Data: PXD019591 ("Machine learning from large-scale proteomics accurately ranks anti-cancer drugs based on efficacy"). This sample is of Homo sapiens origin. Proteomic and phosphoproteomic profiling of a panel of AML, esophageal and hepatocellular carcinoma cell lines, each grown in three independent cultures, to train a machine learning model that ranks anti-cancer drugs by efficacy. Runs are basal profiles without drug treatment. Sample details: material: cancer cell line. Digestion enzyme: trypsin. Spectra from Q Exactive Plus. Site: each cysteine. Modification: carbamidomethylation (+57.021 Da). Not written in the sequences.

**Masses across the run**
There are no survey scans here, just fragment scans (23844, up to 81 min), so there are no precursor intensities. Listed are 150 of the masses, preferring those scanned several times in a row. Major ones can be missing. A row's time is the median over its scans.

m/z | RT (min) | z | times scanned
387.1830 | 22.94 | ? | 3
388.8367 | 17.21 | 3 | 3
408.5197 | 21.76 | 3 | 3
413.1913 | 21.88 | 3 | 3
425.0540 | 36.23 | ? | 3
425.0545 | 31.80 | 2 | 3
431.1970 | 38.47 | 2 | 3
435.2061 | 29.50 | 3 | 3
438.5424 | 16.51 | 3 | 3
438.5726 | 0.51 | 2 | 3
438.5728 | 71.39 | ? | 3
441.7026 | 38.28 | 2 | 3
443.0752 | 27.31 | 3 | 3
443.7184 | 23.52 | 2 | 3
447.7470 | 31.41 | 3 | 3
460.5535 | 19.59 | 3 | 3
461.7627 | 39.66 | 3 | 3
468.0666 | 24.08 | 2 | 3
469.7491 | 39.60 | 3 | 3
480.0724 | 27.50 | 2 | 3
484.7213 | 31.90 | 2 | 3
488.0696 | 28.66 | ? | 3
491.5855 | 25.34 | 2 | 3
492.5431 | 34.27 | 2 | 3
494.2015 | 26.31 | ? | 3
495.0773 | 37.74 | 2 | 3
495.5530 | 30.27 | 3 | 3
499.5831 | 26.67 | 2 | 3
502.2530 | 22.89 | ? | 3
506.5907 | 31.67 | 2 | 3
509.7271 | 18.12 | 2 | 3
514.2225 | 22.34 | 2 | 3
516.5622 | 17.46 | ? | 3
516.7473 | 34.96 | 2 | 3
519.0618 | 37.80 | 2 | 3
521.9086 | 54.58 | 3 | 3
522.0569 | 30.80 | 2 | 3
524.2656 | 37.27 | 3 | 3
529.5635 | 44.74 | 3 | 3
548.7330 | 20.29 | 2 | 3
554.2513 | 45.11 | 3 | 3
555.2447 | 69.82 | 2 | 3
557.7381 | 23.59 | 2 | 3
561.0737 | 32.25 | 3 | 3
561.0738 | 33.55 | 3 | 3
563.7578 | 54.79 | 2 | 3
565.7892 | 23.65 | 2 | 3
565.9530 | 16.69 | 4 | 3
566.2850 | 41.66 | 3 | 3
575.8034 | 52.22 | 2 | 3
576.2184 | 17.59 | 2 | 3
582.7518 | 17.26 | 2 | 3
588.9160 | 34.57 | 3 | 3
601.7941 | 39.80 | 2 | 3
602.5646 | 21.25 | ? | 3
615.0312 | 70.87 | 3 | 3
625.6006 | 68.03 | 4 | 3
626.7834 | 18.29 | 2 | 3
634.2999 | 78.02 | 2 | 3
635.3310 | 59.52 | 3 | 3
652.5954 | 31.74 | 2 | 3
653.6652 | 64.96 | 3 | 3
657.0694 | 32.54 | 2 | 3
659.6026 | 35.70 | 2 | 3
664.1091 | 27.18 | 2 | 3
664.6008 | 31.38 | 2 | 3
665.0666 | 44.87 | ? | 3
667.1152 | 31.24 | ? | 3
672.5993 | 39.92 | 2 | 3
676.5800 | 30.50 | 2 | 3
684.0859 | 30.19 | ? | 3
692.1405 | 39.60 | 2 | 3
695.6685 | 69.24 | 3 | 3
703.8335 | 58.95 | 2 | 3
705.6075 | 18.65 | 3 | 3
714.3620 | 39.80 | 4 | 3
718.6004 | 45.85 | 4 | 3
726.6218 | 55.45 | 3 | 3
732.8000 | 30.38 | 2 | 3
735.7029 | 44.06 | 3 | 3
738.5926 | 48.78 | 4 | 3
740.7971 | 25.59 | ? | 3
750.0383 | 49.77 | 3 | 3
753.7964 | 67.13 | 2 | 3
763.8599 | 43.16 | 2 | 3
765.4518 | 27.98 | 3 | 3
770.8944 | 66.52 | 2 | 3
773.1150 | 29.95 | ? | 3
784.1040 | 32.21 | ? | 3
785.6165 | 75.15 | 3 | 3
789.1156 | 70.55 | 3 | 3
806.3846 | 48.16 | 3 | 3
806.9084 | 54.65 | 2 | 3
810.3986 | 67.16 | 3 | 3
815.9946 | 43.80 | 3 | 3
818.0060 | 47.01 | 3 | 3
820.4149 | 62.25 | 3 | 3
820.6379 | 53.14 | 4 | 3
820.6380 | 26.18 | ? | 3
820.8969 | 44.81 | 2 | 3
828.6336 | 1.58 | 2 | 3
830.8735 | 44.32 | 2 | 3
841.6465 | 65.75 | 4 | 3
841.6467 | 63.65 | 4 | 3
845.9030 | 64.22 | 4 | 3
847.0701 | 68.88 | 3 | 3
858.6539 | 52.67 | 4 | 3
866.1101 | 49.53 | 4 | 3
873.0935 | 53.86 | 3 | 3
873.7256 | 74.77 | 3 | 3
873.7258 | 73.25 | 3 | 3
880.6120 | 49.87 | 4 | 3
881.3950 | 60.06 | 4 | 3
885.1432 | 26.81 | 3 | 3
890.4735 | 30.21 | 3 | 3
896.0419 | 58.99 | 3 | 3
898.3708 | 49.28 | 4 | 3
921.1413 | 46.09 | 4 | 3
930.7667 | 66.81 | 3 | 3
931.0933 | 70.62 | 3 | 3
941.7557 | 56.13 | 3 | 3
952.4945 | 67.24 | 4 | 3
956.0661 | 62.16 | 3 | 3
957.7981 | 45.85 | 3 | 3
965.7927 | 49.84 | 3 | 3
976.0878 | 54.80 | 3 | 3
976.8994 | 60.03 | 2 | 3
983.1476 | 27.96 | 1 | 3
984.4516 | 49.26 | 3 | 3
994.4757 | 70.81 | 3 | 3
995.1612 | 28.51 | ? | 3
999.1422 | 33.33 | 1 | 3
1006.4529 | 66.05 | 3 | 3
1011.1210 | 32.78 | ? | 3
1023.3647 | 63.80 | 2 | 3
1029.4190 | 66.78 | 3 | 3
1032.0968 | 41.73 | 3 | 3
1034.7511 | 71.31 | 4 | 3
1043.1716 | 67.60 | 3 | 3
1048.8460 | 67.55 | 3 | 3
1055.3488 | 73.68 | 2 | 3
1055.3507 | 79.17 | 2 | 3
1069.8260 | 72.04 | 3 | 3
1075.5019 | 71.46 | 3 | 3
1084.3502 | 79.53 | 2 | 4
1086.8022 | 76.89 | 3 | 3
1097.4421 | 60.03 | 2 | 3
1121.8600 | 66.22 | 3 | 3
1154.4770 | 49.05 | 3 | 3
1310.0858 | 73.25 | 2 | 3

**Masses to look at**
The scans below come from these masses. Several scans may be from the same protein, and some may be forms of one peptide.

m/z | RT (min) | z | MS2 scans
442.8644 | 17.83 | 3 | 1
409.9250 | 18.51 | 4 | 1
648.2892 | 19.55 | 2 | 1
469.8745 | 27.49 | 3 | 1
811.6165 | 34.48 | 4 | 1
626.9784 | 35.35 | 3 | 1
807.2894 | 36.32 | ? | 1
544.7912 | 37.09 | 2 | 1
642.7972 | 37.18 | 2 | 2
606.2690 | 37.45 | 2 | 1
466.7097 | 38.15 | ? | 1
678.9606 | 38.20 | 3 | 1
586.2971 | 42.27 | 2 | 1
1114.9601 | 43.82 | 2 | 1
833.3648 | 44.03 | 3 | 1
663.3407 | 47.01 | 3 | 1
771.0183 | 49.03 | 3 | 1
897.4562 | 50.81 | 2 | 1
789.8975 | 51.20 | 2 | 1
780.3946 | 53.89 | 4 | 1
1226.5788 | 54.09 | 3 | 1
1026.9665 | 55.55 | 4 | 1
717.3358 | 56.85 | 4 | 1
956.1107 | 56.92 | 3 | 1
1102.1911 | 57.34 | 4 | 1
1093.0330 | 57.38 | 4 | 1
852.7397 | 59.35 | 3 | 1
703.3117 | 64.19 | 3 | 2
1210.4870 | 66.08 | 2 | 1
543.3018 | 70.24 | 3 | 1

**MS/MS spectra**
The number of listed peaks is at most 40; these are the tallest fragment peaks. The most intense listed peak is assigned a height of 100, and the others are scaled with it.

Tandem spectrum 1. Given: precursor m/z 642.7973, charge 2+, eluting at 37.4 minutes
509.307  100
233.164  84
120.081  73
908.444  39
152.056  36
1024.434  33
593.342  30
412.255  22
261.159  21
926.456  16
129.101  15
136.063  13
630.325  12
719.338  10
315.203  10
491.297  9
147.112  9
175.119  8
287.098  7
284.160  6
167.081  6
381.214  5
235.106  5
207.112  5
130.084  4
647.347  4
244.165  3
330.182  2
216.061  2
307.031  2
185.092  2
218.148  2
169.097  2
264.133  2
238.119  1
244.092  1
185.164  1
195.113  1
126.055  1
Peak labels:
y1	147.112
y2	218.148
y3	315.203
y4	412.255
y5	509.307
y10	1024.434
b2	261.159
y1-H2O	129.101
y1-NH3	130.084
y10-H3PO4	926.456
b3-H3PO4	330.182
a2	233.164
internal SP-H2O	167.081
internal PA	169.097
internal SP	185.092
internal PP	195.113
imm(F)	120.081
Sequence: LFS(+79.97)SSSSPPPAK - 35%; alternatively LFSSSSS(+79.97)PPPAK - 25%; alternatively LFSS(+79.97)SSSPPPAK - 15%; alternatively LFSSS(+79.97)SSPPPAK - 15%
The site of the modification is ambiguous.

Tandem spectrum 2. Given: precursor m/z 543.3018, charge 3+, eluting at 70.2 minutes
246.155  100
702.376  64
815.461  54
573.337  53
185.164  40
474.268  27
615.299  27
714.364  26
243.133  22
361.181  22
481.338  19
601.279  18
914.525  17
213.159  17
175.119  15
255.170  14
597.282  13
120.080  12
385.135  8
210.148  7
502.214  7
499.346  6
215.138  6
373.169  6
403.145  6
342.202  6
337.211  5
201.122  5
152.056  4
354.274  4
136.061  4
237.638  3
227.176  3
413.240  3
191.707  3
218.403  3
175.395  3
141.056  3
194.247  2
Peak labels:
y1	175.119
y2	246.155
y3	361.181
y4	474.268
y4++	237.638
y5	573.337
y6	702.376
y7	815.461
y8	914.525
b2	213.159
b3	342.202
b4	413.240
b6	615.299
b7	714.364
b6-H2O	597.282
a2	185.164
internal IE-CO	215.138
internal IE	243.133
internal ASDV	373.169
internal EASD	403.145
Sequence: VIEASDVVLEVLDAR - 99%

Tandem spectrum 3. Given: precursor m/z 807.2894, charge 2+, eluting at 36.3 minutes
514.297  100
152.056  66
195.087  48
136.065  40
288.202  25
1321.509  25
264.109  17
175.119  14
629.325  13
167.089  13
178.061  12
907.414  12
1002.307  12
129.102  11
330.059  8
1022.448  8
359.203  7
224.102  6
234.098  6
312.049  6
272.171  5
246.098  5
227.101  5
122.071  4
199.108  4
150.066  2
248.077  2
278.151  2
Peak labels:
y1	175.119
y2	288.202
y4	514.297
y5	629.325
y7	907.414
y8	1022.448
b2	195.087
y11-H3PO4	1321.509
b3-H3PO4	264.109
b9-H3PO4	1002.307
internal PE-CO	199.108
internal PE	227.101
Sequence: GHS(+79.97)DDDYDDPELR - 99%

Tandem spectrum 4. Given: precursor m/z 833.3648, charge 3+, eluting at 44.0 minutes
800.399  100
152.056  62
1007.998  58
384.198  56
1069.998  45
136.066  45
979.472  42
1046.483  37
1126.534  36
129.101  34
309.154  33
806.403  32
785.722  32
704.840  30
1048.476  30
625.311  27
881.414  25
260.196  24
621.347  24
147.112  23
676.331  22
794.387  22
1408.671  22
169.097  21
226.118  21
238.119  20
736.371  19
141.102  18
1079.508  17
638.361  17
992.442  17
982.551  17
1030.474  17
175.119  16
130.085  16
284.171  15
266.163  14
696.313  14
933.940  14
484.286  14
Peak labels:
y1	147.112
y2	284.171
y4	484.286
y5	621.347
y6	736.371
y8	979.472
y9	1126.534
y11++	676.331
y12	1408.671
y12++	704.840
y20++	1046.483
b2	169.097
y1-H2O	129.101
y1-NH3	130.085
y2-H2O	266.163
b4-H3PO4	309.154
b12-H3PO4	992.442
a2	141.102
internal PGA	226.118
Sequence: APAS(+79.97)PGAGSDAQGPQFGWDHSLHK - 99%

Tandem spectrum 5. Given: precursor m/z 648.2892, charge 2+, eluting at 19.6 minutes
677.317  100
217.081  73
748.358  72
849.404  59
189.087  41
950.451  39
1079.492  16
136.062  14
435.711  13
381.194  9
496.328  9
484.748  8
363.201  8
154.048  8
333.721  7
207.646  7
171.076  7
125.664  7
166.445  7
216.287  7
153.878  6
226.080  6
Peak labels:
y3	363.201
y6	677.317
y7	748.358
y8	849.404
y9	950.451
y10	1079.492
b2	217.081
a2	189.087
Sequence: SEETTAGEQSTR - 99%

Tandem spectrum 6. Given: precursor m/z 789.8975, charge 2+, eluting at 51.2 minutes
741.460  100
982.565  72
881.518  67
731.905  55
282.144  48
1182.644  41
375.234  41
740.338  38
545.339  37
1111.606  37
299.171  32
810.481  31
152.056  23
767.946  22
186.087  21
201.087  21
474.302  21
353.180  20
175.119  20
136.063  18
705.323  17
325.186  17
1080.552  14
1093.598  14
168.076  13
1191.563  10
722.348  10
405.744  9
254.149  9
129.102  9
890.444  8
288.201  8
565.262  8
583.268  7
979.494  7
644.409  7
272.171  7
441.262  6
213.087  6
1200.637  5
Peak labels:
y1	175.119
y2	288.201
y3	375.234
y4	474.302
y5	545.339
y6	644.409
y7	741.460
y9	979.494
y10	1080.552
b2	186.087
b3	299.171
y8-H3PO4	810.481
y8-H2O	890.444
y8-H3PO4++	405.744
y9-H3PO4	881.518
y9-H3PO4++	441.262
y10-H3PO4	982.565
y11-H3PO4	1111.606
y11-H2O	1191.563
y12-H3PO4	1182.644
b2-H2O	168.076
b3-NH3	282.144
b4-NH3	353.180
b6-NH3	583.268
internal AE	201.087
Sequence: QGLAETAS(+79.97)PVAVSLR - 99%

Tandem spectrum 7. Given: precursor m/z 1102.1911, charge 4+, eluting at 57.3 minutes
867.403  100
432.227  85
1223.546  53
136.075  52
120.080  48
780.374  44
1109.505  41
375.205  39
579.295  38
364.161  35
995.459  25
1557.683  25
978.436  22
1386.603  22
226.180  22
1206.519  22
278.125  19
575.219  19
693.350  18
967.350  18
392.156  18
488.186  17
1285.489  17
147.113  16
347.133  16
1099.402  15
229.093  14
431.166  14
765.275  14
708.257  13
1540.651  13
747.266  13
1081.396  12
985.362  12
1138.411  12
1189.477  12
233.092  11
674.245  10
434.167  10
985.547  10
Peak labels: no assignments
Sequence: none found

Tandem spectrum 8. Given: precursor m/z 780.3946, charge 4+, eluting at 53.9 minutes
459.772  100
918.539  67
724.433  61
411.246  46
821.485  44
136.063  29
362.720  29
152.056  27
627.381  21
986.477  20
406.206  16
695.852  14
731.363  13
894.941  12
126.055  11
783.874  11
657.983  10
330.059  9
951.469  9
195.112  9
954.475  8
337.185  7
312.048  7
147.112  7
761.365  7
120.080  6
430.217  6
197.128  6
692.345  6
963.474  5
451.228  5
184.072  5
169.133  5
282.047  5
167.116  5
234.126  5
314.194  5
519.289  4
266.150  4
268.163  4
Peak labels:
y1	147.112
y7	627.381
y7++	314.194
y8	724.433
y8++	362.720
y9	821.485
y9++	411.246
y10	918.539
y10++	459.772
b2	282.047
b2-H3PO4	184.072
b5-H3PO4	451.228
b16-H3PO4++	783.874
internal PP-CO	167.116
internal PP	195.112
internal PPA	266.150
internal PGL	268.163
internal PPAA	337.185
internal PPPGLG	519.289
Sequence: NS(+79.97)PGLGSLVSPHGPHM(+15.99)PPAASIPPPPGLGGVK - 80%; alternatively NSPGLGSLVS(+79.97)PHGPHM(+15.99)PPAASIPPPPGLGGVK - 5%
The site of the modification is ambiguous.

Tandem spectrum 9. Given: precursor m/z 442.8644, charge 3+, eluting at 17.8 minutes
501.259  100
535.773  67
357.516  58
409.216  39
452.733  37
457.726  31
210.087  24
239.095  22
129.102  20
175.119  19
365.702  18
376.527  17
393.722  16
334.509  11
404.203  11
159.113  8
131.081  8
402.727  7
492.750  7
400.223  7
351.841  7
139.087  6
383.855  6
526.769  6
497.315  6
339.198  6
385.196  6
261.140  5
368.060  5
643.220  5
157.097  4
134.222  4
Peak labels:
y1	175.119
y6++	365.702
y7++	409.216
y8++	452.733
y9++	501.259
y9+++	334.509
y9-NH3++	492.750
y10-H3PO4++	535.773
a2	131.081
Sequence: GTS(+79.97)PSSSSRPQR - 98%

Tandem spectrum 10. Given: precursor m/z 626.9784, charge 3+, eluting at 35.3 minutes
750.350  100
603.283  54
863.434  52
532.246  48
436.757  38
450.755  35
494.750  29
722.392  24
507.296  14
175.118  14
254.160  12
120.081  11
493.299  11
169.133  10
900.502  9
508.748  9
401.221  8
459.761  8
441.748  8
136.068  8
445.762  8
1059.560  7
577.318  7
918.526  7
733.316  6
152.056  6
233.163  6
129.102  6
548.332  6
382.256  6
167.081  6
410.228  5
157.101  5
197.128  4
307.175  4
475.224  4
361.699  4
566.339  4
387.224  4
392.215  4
Peak labels:
y1	175.118
y4	475.224
y5	532.246
y6	603.283
y7	750.350
y8	863.434
y10	1059.560
b2	254.160
b3	382.256
b5	566.339
b9++	508.748
b5-H2O	548.332
b7-H3PO4	722.392
b7-H3PO4++	361.699
b8-H3PO4++	410.228
b9-H3PO4++	459.761
internal PV-CO	169.133
internal PV	197.128
imm(F)	120.081
Sequence: RPKPSSS(+79.97)PVIFAGGQDR - 65%; alternatively RPKPSS(+79.97)SPVIFAGGQDR - 25%; alternatively RPKPS(+79.97)SSPVIFAGGQDR - 10%
The site of the modification is ambiguous.

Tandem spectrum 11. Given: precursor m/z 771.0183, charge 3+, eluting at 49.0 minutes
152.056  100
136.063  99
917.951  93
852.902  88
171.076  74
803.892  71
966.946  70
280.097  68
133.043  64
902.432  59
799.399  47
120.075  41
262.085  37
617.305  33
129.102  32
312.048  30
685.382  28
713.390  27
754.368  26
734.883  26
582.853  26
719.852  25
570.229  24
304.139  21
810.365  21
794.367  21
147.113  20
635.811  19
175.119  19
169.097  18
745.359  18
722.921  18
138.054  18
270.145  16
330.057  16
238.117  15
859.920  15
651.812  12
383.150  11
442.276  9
Peak labels:
y2	280.097
b2	169.097
b15++	852.902
b16++	902.432
b17++	966.946
y2-H2O	262.085
b3-H3PO4	238.117
b14-H3PO4++	754.368
b14-H2O++	794.367
b15-H3PO4++	803.892
b17-H3PO4++	917.951
imm(C(cam))	133.043
Sequence: APS(+79.97)PHVVQENLHSEVVEVCT - 75%; alternatively APSPHVVQENLHS(+79.97)EVVEVCT - 15%
The site of the modification is ambiguous.

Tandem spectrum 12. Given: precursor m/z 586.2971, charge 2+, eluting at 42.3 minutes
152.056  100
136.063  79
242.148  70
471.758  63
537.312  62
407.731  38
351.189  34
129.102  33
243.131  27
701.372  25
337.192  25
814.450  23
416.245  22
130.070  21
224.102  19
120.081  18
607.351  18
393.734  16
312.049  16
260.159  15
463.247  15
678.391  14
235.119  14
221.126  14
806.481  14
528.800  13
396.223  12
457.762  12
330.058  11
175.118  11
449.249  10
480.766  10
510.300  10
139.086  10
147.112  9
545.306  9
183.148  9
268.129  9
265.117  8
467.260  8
Peak labels:
y2	260.159
y4	510.300
y5	607.351
y6	678.391
y7	806.481
y2-H2O	242.148
y2-NH3	243.131
b3-H3PO4	268.129
b4-H3PO4	396.223
b5-H3PO4	467.260
b7-H3PO4	701.372
b7-H3PO4++	351.189
b8-H3PO4	814.450
b8-H3PO4++	407.731
b9-H3PO4++	471.758
p-H3PO4++	537.312
Sequence: S(+79.97)PTKAPHLQL - 98%

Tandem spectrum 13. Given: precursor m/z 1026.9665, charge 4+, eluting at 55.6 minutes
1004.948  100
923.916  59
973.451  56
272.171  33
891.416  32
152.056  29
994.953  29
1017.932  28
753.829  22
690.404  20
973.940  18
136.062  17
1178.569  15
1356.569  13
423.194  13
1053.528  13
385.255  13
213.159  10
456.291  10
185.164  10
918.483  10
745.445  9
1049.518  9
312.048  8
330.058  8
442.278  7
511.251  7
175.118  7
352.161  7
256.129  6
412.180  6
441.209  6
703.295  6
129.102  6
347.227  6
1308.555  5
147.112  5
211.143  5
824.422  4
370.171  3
Peak labels: no assignments
Sequence: none found

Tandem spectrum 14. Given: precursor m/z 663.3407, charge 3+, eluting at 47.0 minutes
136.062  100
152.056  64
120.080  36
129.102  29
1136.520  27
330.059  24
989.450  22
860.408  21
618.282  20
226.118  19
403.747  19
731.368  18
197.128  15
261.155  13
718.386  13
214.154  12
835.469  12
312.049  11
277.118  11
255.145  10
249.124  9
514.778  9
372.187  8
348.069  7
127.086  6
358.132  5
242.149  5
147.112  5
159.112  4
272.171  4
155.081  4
Peak labels:
y1	147.112
y2	261.155
y5	618.282
y6	731.368
y7	860.408
y8	989.450
y9	1136.520
b2	242.149
y1-H2O	129.102
y3-H2O	372.187
b8-NH3	835.469
a2	214.154
internal NNE	358.132
imm(F)	120.080
Sequence: QLAKPQSVFEELNNENK - 99%

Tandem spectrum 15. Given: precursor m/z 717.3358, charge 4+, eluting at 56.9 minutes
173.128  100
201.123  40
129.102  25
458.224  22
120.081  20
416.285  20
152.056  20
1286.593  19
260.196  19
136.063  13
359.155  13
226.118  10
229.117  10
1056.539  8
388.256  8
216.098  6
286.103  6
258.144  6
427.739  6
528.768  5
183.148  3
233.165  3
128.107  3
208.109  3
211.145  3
Peak labels:
y3	388.256
y7++	427.739
y9	1056.539
y9++	528.768
y11	1286.593
b2	201.123
y1-H2O	129.102
y2-NH3	258.144
a2	173.128
internal PL-CO	183.148
internal PL	211.145
internal ID	229.117
imm(F)	120.081
Sequence: TVIDKCS(+79.97)PPLEFLDDSDSHLEIQK - 60%

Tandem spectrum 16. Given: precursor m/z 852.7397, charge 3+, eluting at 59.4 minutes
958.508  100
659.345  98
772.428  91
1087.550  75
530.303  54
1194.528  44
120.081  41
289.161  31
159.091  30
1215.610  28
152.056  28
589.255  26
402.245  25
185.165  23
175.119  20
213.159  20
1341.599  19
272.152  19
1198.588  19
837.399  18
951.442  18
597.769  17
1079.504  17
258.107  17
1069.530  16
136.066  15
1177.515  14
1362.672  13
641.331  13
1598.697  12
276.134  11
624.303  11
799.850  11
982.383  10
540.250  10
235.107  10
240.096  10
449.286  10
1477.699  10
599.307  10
Peak labels:
y1	175.119
y2	289.161
y3	402.245
y4	530.303
y5	659.345
y6	772.428
y7	958.508
y8	1087.550
y9	1215.610
y10	1362.672
y11	1477.699
b2	213.159
b4	449.286
b7	837.399
b8	951.442
b9	1079.504
b9++	540.250
b10	1194.528
b10++	597.769
b11	1341.599
b13	1598.697
b13++	799.850
y5-H2O	641.331
y8-H2O	1069.530
y9-NH3	1198.588
y9-H2O++	599.307
b10-NH3++	589.255
a2	185.165
internal QE-H2O	240.096
internal QE	258.107
internal FQ	276.134
imm(F)	120.081
imm(W)	159.091
Sequence: IVVHCNNNQDFQEWLEQLNR - 99%

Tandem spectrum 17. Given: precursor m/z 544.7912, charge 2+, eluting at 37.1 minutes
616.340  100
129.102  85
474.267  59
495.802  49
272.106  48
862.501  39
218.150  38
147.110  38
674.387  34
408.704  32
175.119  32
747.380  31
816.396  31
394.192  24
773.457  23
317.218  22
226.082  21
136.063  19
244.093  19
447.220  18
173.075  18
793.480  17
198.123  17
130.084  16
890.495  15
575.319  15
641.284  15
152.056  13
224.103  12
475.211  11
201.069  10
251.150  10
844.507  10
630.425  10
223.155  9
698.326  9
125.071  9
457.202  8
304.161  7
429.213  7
Peak labels:
y1	147.110
y2	218.150
y3	317.218
y6	630.425
y7	793.480
y1-H2O	129.102
y1-NH3	130.084
y8-H3PO4	862.501
b2-H3PO4	198.123
b5-H3PO4	575.319
b6-H3PO4	674.387
b7-H3PO4	773.457
p-H3PO4++	495.802
Sequence: KS(+79.97)YTLVVAK - 99%

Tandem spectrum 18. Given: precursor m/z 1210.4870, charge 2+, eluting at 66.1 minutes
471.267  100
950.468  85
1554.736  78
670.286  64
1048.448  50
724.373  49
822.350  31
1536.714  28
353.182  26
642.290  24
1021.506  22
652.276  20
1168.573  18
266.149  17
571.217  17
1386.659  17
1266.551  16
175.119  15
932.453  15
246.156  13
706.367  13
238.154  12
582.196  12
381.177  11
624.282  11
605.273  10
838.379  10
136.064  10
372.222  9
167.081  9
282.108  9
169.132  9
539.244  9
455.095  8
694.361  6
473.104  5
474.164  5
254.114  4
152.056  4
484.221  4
Peak labels:
y1	175.119
y2	246.156
y5	471.267
y8	822.350
y10	1048.448
y12	1266.551
y8-H3PO4	724.373
y10-H3PO4	950.468
y11-H3PO4	1021.506
y12-H3PO4	1168.573
y16-H3PO4	1554.736
b5-H3PO4	474.164
b6-H3PO4	571.217
b7-H3PO4	670.286
b9-H3PO4	838.379
internal PASMFA	605.273
Sequence: SAMDS(+79.97)PVPASMFAPEPSS(+79.97)PGAAR - 65%; alternatively S(+79.97)AMDSPVPASMFAPEPSS(+79.97)PGAAR - 20%; alternatively SAMDS(+79.97)PVPASMFAPEPS(+79.97)SPGAAR - 10%
The site of the modification is ambiguous.

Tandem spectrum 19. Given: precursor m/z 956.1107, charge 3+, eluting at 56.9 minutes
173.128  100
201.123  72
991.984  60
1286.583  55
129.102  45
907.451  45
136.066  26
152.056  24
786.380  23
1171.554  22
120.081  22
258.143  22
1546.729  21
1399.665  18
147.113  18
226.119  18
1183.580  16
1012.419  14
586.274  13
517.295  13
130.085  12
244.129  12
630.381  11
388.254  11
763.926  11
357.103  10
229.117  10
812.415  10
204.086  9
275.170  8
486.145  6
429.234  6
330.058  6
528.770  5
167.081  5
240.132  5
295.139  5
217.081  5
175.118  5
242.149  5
Peak labels:
y1	147.113
y2	275.170
y3	388.254
y4	517.295
y5	630.381
y9++	528.770
y10	1171.554
y11	1286.583
y12	1399.665
y13	1546.729
y17++	991.984
b2	201.123
b4	429.234
y1-H2O	129.102
y1-NH3	130.085
y2-NH3	258.143
b7-H3PO4	786.380
a2	173.128
internal ID	229.117
internal IQ	242.149
internal DK	244.129
imm(F)	120.081
Sequence: TVIDKCS(+79.97)PPLEFLDDSDSHLEIQK - 99%

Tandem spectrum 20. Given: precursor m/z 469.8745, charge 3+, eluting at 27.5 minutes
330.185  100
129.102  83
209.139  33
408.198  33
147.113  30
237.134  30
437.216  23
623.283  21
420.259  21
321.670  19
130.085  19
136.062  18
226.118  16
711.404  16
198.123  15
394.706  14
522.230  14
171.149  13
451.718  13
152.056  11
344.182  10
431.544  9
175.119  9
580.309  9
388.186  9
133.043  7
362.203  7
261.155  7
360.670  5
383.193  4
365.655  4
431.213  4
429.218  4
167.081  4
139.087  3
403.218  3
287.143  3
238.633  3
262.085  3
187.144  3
Peak labels:
y1	147.113
y2	261.155
y3	362.203
y4	522.230
y5	623.283
y6++	360.670
b2	237.134
b4	408.198
y1-H2O	129.102
y1-NH3	130.085
y8-H3PO4++	451.718
b7-H3PO4++	344.182
b8-H3PO4++	394.706
a2	209.139
p-H3PO4+++	437.216
imm(C(cam))	133.043
Sequence: HVGNIS(+79.97)PTCTNK - 99%

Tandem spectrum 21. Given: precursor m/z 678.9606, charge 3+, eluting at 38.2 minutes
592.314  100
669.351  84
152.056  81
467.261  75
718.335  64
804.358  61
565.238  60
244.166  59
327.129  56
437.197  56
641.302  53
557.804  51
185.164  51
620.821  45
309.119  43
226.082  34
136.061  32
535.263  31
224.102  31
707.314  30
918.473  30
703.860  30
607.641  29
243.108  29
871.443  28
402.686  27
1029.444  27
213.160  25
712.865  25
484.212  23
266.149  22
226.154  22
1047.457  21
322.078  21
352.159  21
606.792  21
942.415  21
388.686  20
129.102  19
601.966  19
Peak labels:
y2	244.166
y5	565.238
y11++	606.792
b2	243.108
y1-H2O	129.102
y2-H2O	226.154
y5-H3PO4	467.261
y9-H3PO4	918.473
y11-H3PO4++	557.804
y12-H3PO4++	641.302
y14-H3PO4++	718.335
b2-NH3	226.082
b3-NH3	327.129
b5-H2O	484.212
b16-NH3++	804.358
internal PGS(+79.97)	322.078
internal PVNSH	535.263
Sequence: QNTASPGS(+79.97)PVNSHLPGS(+79.97)PK - 85%

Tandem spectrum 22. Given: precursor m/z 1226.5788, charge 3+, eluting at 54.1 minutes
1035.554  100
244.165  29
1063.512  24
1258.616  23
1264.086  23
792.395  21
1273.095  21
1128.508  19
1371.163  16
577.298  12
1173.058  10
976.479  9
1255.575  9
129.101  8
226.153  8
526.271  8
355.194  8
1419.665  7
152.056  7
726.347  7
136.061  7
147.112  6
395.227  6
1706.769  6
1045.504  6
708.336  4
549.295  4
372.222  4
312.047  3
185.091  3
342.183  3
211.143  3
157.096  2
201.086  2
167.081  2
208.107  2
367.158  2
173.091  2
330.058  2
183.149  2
Peak labels:
y1	147.112
y2	244.165
y3	372.222
y9	1035.554
b2	201.086
b7	726.347
b9	976.479
b10	1063.512
b13	1419.665
y1-H2O	129.101
y2-H2O	226.153
y3-NH3	355.194
y24-H3PO4++	1371.163
b4-H2O	367.158
b6-H2O	577.298
b7-H2O	708.336
b10-H2O	1045.504
b23-H3PO4++	1273.095
a2	173.091
internal PS-CO	157.096
internal PS-H2O	167.081
internal PL-CO	183.149
internal PS	185.091
internal PL	211.143
internal PLM	342.183
internal PSPL	395.227
internal PSPLM	526.271
Sequence: EAPSPLMIHSPQMSQFQSLTHQS(+79.97)PPQQNVQPK - 60%; alternatively EAPSPLMIHSPQMSQFQS(+79.97)LTHQSPPQQNVQPK - 10%; alternatively EAPSPLMIHSPQMSQFQSLT(+79.97)HQSPPQQNVQPK - 10%; alternatively EAPSPLMIHSPQMS(+79.97)QFQSLTHQSPPQQNVQPK - 5%
The site of the modification is ambiguous.

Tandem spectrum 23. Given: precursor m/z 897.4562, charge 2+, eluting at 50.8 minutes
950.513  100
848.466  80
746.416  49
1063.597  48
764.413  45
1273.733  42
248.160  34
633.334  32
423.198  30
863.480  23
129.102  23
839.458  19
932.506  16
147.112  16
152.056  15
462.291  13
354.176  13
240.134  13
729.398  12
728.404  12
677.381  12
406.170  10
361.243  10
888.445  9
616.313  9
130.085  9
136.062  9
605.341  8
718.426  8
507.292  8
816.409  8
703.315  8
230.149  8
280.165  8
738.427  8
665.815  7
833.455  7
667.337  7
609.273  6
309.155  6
Peak labels:
y1	147.112
y2	248.160
y3	361.243
y4	462.291
y6	677.381
y7	764.413
y8	863.480
y9	950.513
y10	1063.597
y12	1273.733
b2	240.134
b3	354.176
y1-H2O	129.102
y1-NH3	130.085
y2-H2O	230.149
b4-H3PO4	423.198
b6-H3PO4	633.334
b7-H3PO4	746.416
b8-H3PO4	833.455
p-H3PO4++	848.466
p-H2O++	888.445
Sequence: (-17.03)-QKNS(+79.97)PLLSVSSQTITK - 99%

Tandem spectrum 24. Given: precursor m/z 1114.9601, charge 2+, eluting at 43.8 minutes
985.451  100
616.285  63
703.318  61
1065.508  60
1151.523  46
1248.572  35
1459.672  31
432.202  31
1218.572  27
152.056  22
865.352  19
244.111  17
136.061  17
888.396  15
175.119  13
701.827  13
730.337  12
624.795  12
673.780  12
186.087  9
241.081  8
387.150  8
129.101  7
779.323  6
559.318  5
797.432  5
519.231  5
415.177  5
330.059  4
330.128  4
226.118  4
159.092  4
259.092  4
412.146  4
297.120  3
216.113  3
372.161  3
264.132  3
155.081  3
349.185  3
Peak labels:
y1	175.119
y3	432.202
y4	519.231
y5	616.285
y6	703.318
y8	888.396
y9	985.451
y12++	673.780
y15++	779.323
b2	244.111
y3-NH3	415.177
y11-H3PO4	1151.523
y12-H3PO4	1248.572
y12-H3PO4++	624.795
y14-H3PO4++	701.827
y15-H3PO4	1459.672
y15-H3PO4++	730.337
b9-H2O	865.352
a2	216.113
internal GP	155.081
internal GQ	186.087
internal PGPP	349.185
imm(W)	159.092
Sequence: GWGQQDGPGPPS(+79.97)PGQSPSPCR - 99%

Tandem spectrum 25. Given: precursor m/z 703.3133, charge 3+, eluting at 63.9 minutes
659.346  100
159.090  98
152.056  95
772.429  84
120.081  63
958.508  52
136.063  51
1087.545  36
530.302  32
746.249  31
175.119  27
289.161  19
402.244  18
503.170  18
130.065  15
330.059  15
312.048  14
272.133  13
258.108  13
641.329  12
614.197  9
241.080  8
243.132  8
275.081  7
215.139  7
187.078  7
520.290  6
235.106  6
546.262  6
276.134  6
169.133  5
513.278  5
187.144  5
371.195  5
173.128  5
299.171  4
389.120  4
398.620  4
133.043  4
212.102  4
Compared with scan 16, the neutral mass is about 448.28 Da lighter. Recurring here: scan 16's y1, y2, y3, y4, y5, y6, y7 and y8. Moved by the same mass: scan 16's b7 to 389.120 (b3 here), b8 to 503.170 (b4 here), b10 to 746.249 (b6 here).
Peak labels:
y1	175.119
y2	289.161
y3	402.244
y4	530.302
y5	659.346
y6	772.429
y7	958.508
y8	1087.545
b2	275.081
b3	389.120
b4	503.170
b6	746.249
y2-NH3	272.133
y4-NH3	513.278
y5-H2O	641.329
b5-NH3	614.197
a1	133.043
internal LE-CO	215.139
internal LE	243.132
internal QE	258.108
internal FQ	276.134
imm(F)	120.081
imm(W)	159.090
Sequence: CNNNQDFQEWLEQLNR - 99%

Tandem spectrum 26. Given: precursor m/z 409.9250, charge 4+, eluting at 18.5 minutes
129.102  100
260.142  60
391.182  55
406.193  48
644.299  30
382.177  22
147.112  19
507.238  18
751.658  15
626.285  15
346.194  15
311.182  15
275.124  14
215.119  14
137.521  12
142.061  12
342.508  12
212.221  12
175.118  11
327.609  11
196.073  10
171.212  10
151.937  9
Peak labels:
y1	147.112
y4	406.193
y5	507.238
y6	644.299
y7++	391.182
b2	260.142
y1-H2O	129.102
y6-H2O	626.285
y7-H2O++	382.177
internal HH	275.124
Sequence: KMS(+79.97)QDSVHHTSGDK - 65%; alternatively KMSQDS(+79.97)VHHTSGDK - 25%
The site of the modification is ambiguous.

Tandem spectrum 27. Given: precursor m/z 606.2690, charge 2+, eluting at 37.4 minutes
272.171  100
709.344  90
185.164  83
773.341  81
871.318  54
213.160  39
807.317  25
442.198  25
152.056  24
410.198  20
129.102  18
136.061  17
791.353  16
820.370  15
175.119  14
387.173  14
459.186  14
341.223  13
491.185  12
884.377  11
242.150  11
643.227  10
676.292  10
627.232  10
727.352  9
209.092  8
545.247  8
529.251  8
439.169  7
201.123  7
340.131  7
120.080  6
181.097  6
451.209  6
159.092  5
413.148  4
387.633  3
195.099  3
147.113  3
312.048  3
Peak labels:
y1	175.119
y2	272.171
y3	439.169
y5	643.227
y6++	387.633
y7	871.318
b2	213.160
y5-H3PO4	545.247
y6-H3PO4	676.292
y7-H3PO4	773.341
y7-CH4SO	807.317
y7-H3PO4++	387.173
y8-H3PO4++	451.209
y8-H2O++	491.185
a2	185.164
internal IQ	242.150
Sequence: VIQPMGM(+15.99)S(+79.97)PR - 55%; alternatively VIQPM(+15.99)GMS(+79.97)PR - 40%
The site of the modification is ambiguous.

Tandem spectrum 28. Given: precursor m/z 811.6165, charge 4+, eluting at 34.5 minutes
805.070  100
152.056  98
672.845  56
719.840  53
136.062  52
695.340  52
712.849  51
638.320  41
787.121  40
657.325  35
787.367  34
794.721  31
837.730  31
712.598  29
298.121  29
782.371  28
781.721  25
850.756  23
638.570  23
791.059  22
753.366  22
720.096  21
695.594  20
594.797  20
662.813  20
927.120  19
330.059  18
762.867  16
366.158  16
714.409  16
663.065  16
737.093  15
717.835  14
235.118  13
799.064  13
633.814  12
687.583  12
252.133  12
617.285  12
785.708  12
Peak labels: no assignments
Sequence: none found

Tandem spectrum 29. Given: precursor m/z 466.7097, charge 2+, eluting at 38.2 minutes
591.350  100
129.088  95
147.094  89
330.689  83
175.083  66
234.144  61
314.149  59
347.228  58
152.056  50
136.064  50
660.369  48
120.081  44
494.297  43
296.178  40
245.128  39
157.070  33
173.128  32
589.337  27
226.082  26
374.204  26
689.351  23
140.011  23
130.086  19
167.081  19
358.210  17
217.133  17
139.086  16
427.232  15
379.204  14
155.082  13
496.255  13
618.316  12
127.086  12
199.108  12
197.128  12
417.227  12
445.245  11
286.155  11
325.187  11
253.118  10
Peak labels:
y2	234.144
y3	347.228
y4	494.297
y5	591.350
y5++	296.178
y1-NH3	130.086
y6-H3PO4	660.369
y6-H3PO4++	330.689
y7-H3PO4++	374.204
internal PFL	358.210
internal PFLS	445.245
imm(F)	120.081
Sequence: SSS(+79.97)PFLSK - 95%

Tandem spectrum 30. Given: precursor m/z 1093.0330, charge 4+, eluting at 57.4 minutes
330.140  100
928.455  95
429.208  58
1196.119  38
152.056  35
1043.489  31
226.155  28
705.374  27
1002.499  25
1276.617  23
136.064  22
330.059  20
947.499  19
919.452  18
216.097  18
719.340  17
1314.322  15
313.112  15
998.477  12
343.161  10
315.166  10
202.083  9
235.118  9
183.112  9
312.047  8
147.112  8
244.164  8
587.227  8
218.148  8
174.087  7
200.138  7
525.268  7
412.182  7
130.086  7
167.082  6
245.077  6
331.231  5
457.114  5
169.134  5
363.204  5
Peak labels:
y1	147.112
y2	218.148
y3	331.231
y7	705.374
y9	947.499
y18++	928.455
y29+++	1043.489
y35+++	1276.617
y36+++	1314.322
b2	202.083
b3	330.140
b4	429.208
y1-NH3	130.086
y2-H2O	200.138
y18-H2O++	919.452
b3-NH3	313.112
b4-NH3	412.182
b5-NH3	525.268
a2	174.087
internal SQ	216.097
internal PK	226.155
internal PH	235.118
internal DE	245.077
internal SQV	315.166
internal DNI	343.161
Sequence: NSQVLDEDNILNETPKS(+79.97)PVINLPHETTGASQLEGSTEIAK - 50%; alternatively NSQVLDEDNILNET(+79.97)PKSPVINLPHETTGASQLEGSTEIAK - 25%; alternatively NSQVLDEDNILNETPKSPVINLPHETTGAS(+79.97)QLEGSTEIAK - 5%
The site of the modification is ambiguous.

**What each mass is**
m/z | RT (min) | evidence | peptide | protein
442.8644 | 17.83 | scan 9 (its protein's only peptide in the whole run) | GTS(+79.97)PSSSSRPQR | NUP93 (rests on one peptide)
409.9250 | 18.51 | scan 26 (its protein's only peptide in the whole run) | KMS(+79.97)QDSVHHTSGDK (site uncertain) | SKAP2 (rests on one peptide)
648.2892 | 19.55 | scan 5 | SEETTAGEQSTR | GNL3
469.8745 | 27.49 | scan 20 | HVGNIS(+79.97)PTCTNK | RBM4
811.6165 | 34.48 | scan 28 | unknown | -
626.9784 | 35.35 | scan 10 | RPKPSSS(+79.97)PVIFAGGQDR (site uncertain) | PCBP2
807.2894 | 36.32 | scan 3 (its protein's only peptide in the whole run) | GHS(+79.97)DDDYDDPELR | CLNK (rests on one peptide)
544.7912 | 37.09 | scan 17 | KS(+79.97)YTLVVAK | EPB41L2
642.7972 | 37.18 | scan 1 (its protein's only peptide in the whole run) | LFS(+79.97)SSSSPPPAK (site uncertain) | MAPK8IP3 (rests on one peptide)
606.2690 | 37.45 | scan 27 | VIQPMGM(+15.99)S(+79.97)PR (site uncertain) | RIC8A
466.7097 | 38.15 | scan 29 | SSS(+79.97)PFLSK | CDK12
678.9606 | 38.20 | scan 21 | QNTASPGS(+79.97)PVNSHLPGS(+79.97)PK | PSD4
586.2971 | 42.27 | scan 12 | S(+79.97)PTKAPHLQL | EPB41L2
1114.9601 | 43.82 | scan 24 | GWGQQDGPGPPS(+79.97)PGQSPSPCR | CARMIL2
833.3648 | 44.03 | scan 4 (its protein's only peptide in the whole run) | APAS(+79.97)PGAGSDAQGPQFGWDHSLHK | DCAF12 (rests on one peptide)
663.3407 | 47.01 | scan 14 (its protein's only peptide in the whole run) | QLAKPQSVFEELNNENK | GOLGA8N (or a close relative) (rests on one peptide)
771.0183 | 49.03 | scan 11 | APS(+79.97)PHVVQENLHSEVVEVCT (site uncertain) | MYCBP2
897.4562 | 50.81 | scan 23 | (-17.03)-QKNS(+79.97)PLLSVSSQTITK | RNF214
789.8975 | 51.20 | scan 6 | QGLAETAS(+79.97)PVAVSLR | PCM1
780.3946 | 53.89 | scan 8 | NS(+79.97)PGLGSLVSPHGPHM(+15.99)PPAASIPPPPGLGGVK (site uncertain) | RNF214
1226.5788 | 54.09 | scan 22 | EAPSPLMIHSPQMSQFQSLTHQS(+79.97)PPQQNVQPK (site uncertain) | BRD4
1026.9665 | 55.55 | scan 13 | unknown | -
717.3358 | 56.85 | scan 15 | TVIDKCS(+79.97)PPLEFLDDSDSHLEIQK (uncertain) | TATDN2, if the peptide is right
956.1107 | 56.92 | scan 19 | TVIDKCS(+79.97)PPLEFLDDSDSHLEIQK | TATDN2
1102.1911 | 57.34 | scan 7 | unknown | -
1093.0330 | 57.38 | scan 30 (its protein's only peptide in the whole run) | NSQVLDEDNILNETPKS(+79.97)PVINLPHETTGASQLEGSTEIAK (site uncertain) | APLF (rests on one peptide)
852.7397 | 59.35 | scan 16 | IVVHCNNNQDFQEWLEQLNR | ARHGEF6
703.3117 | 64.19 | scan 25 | CNNNQDFQEWLEQLNR | ARHGEF6
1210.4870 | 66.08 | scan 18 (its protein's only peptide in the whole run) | SAMDS(+79.97)PVPASMFAPEPSS(+79.97)PGAAR (site uncertain) | GTPBP1 (rests on one peptide)
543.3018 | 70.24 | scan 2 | VIEASDVVLEVLDAR | GNL3

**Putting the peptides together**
- Scans 2 and 5: 2 peptides of Guanine nucleotide-binding protein-like 3 (GNL3, Q9BVP2). These scans cover residues 137-151 and 517-528 of its 549 residues.
- Scans 8 and 23: 2 peptides of RING finger protein 214 (RNF214, Q8ND24). These scans cover residues 44-59 and 510-541 of its 703 residues.
- Scans 12 and 17: 2 peptides of Band 4.1-like protein 2 (EPB41L2, O43491). These scans cover residues 86-94 and 598-607 of its 1005 residues.
- Scans 16 and 25: 2 peptides of Rho guanine nucleotide exchange factor 6 (ARHGEF6, Q15052). These scans cover residues 526-545 of its 776 residues.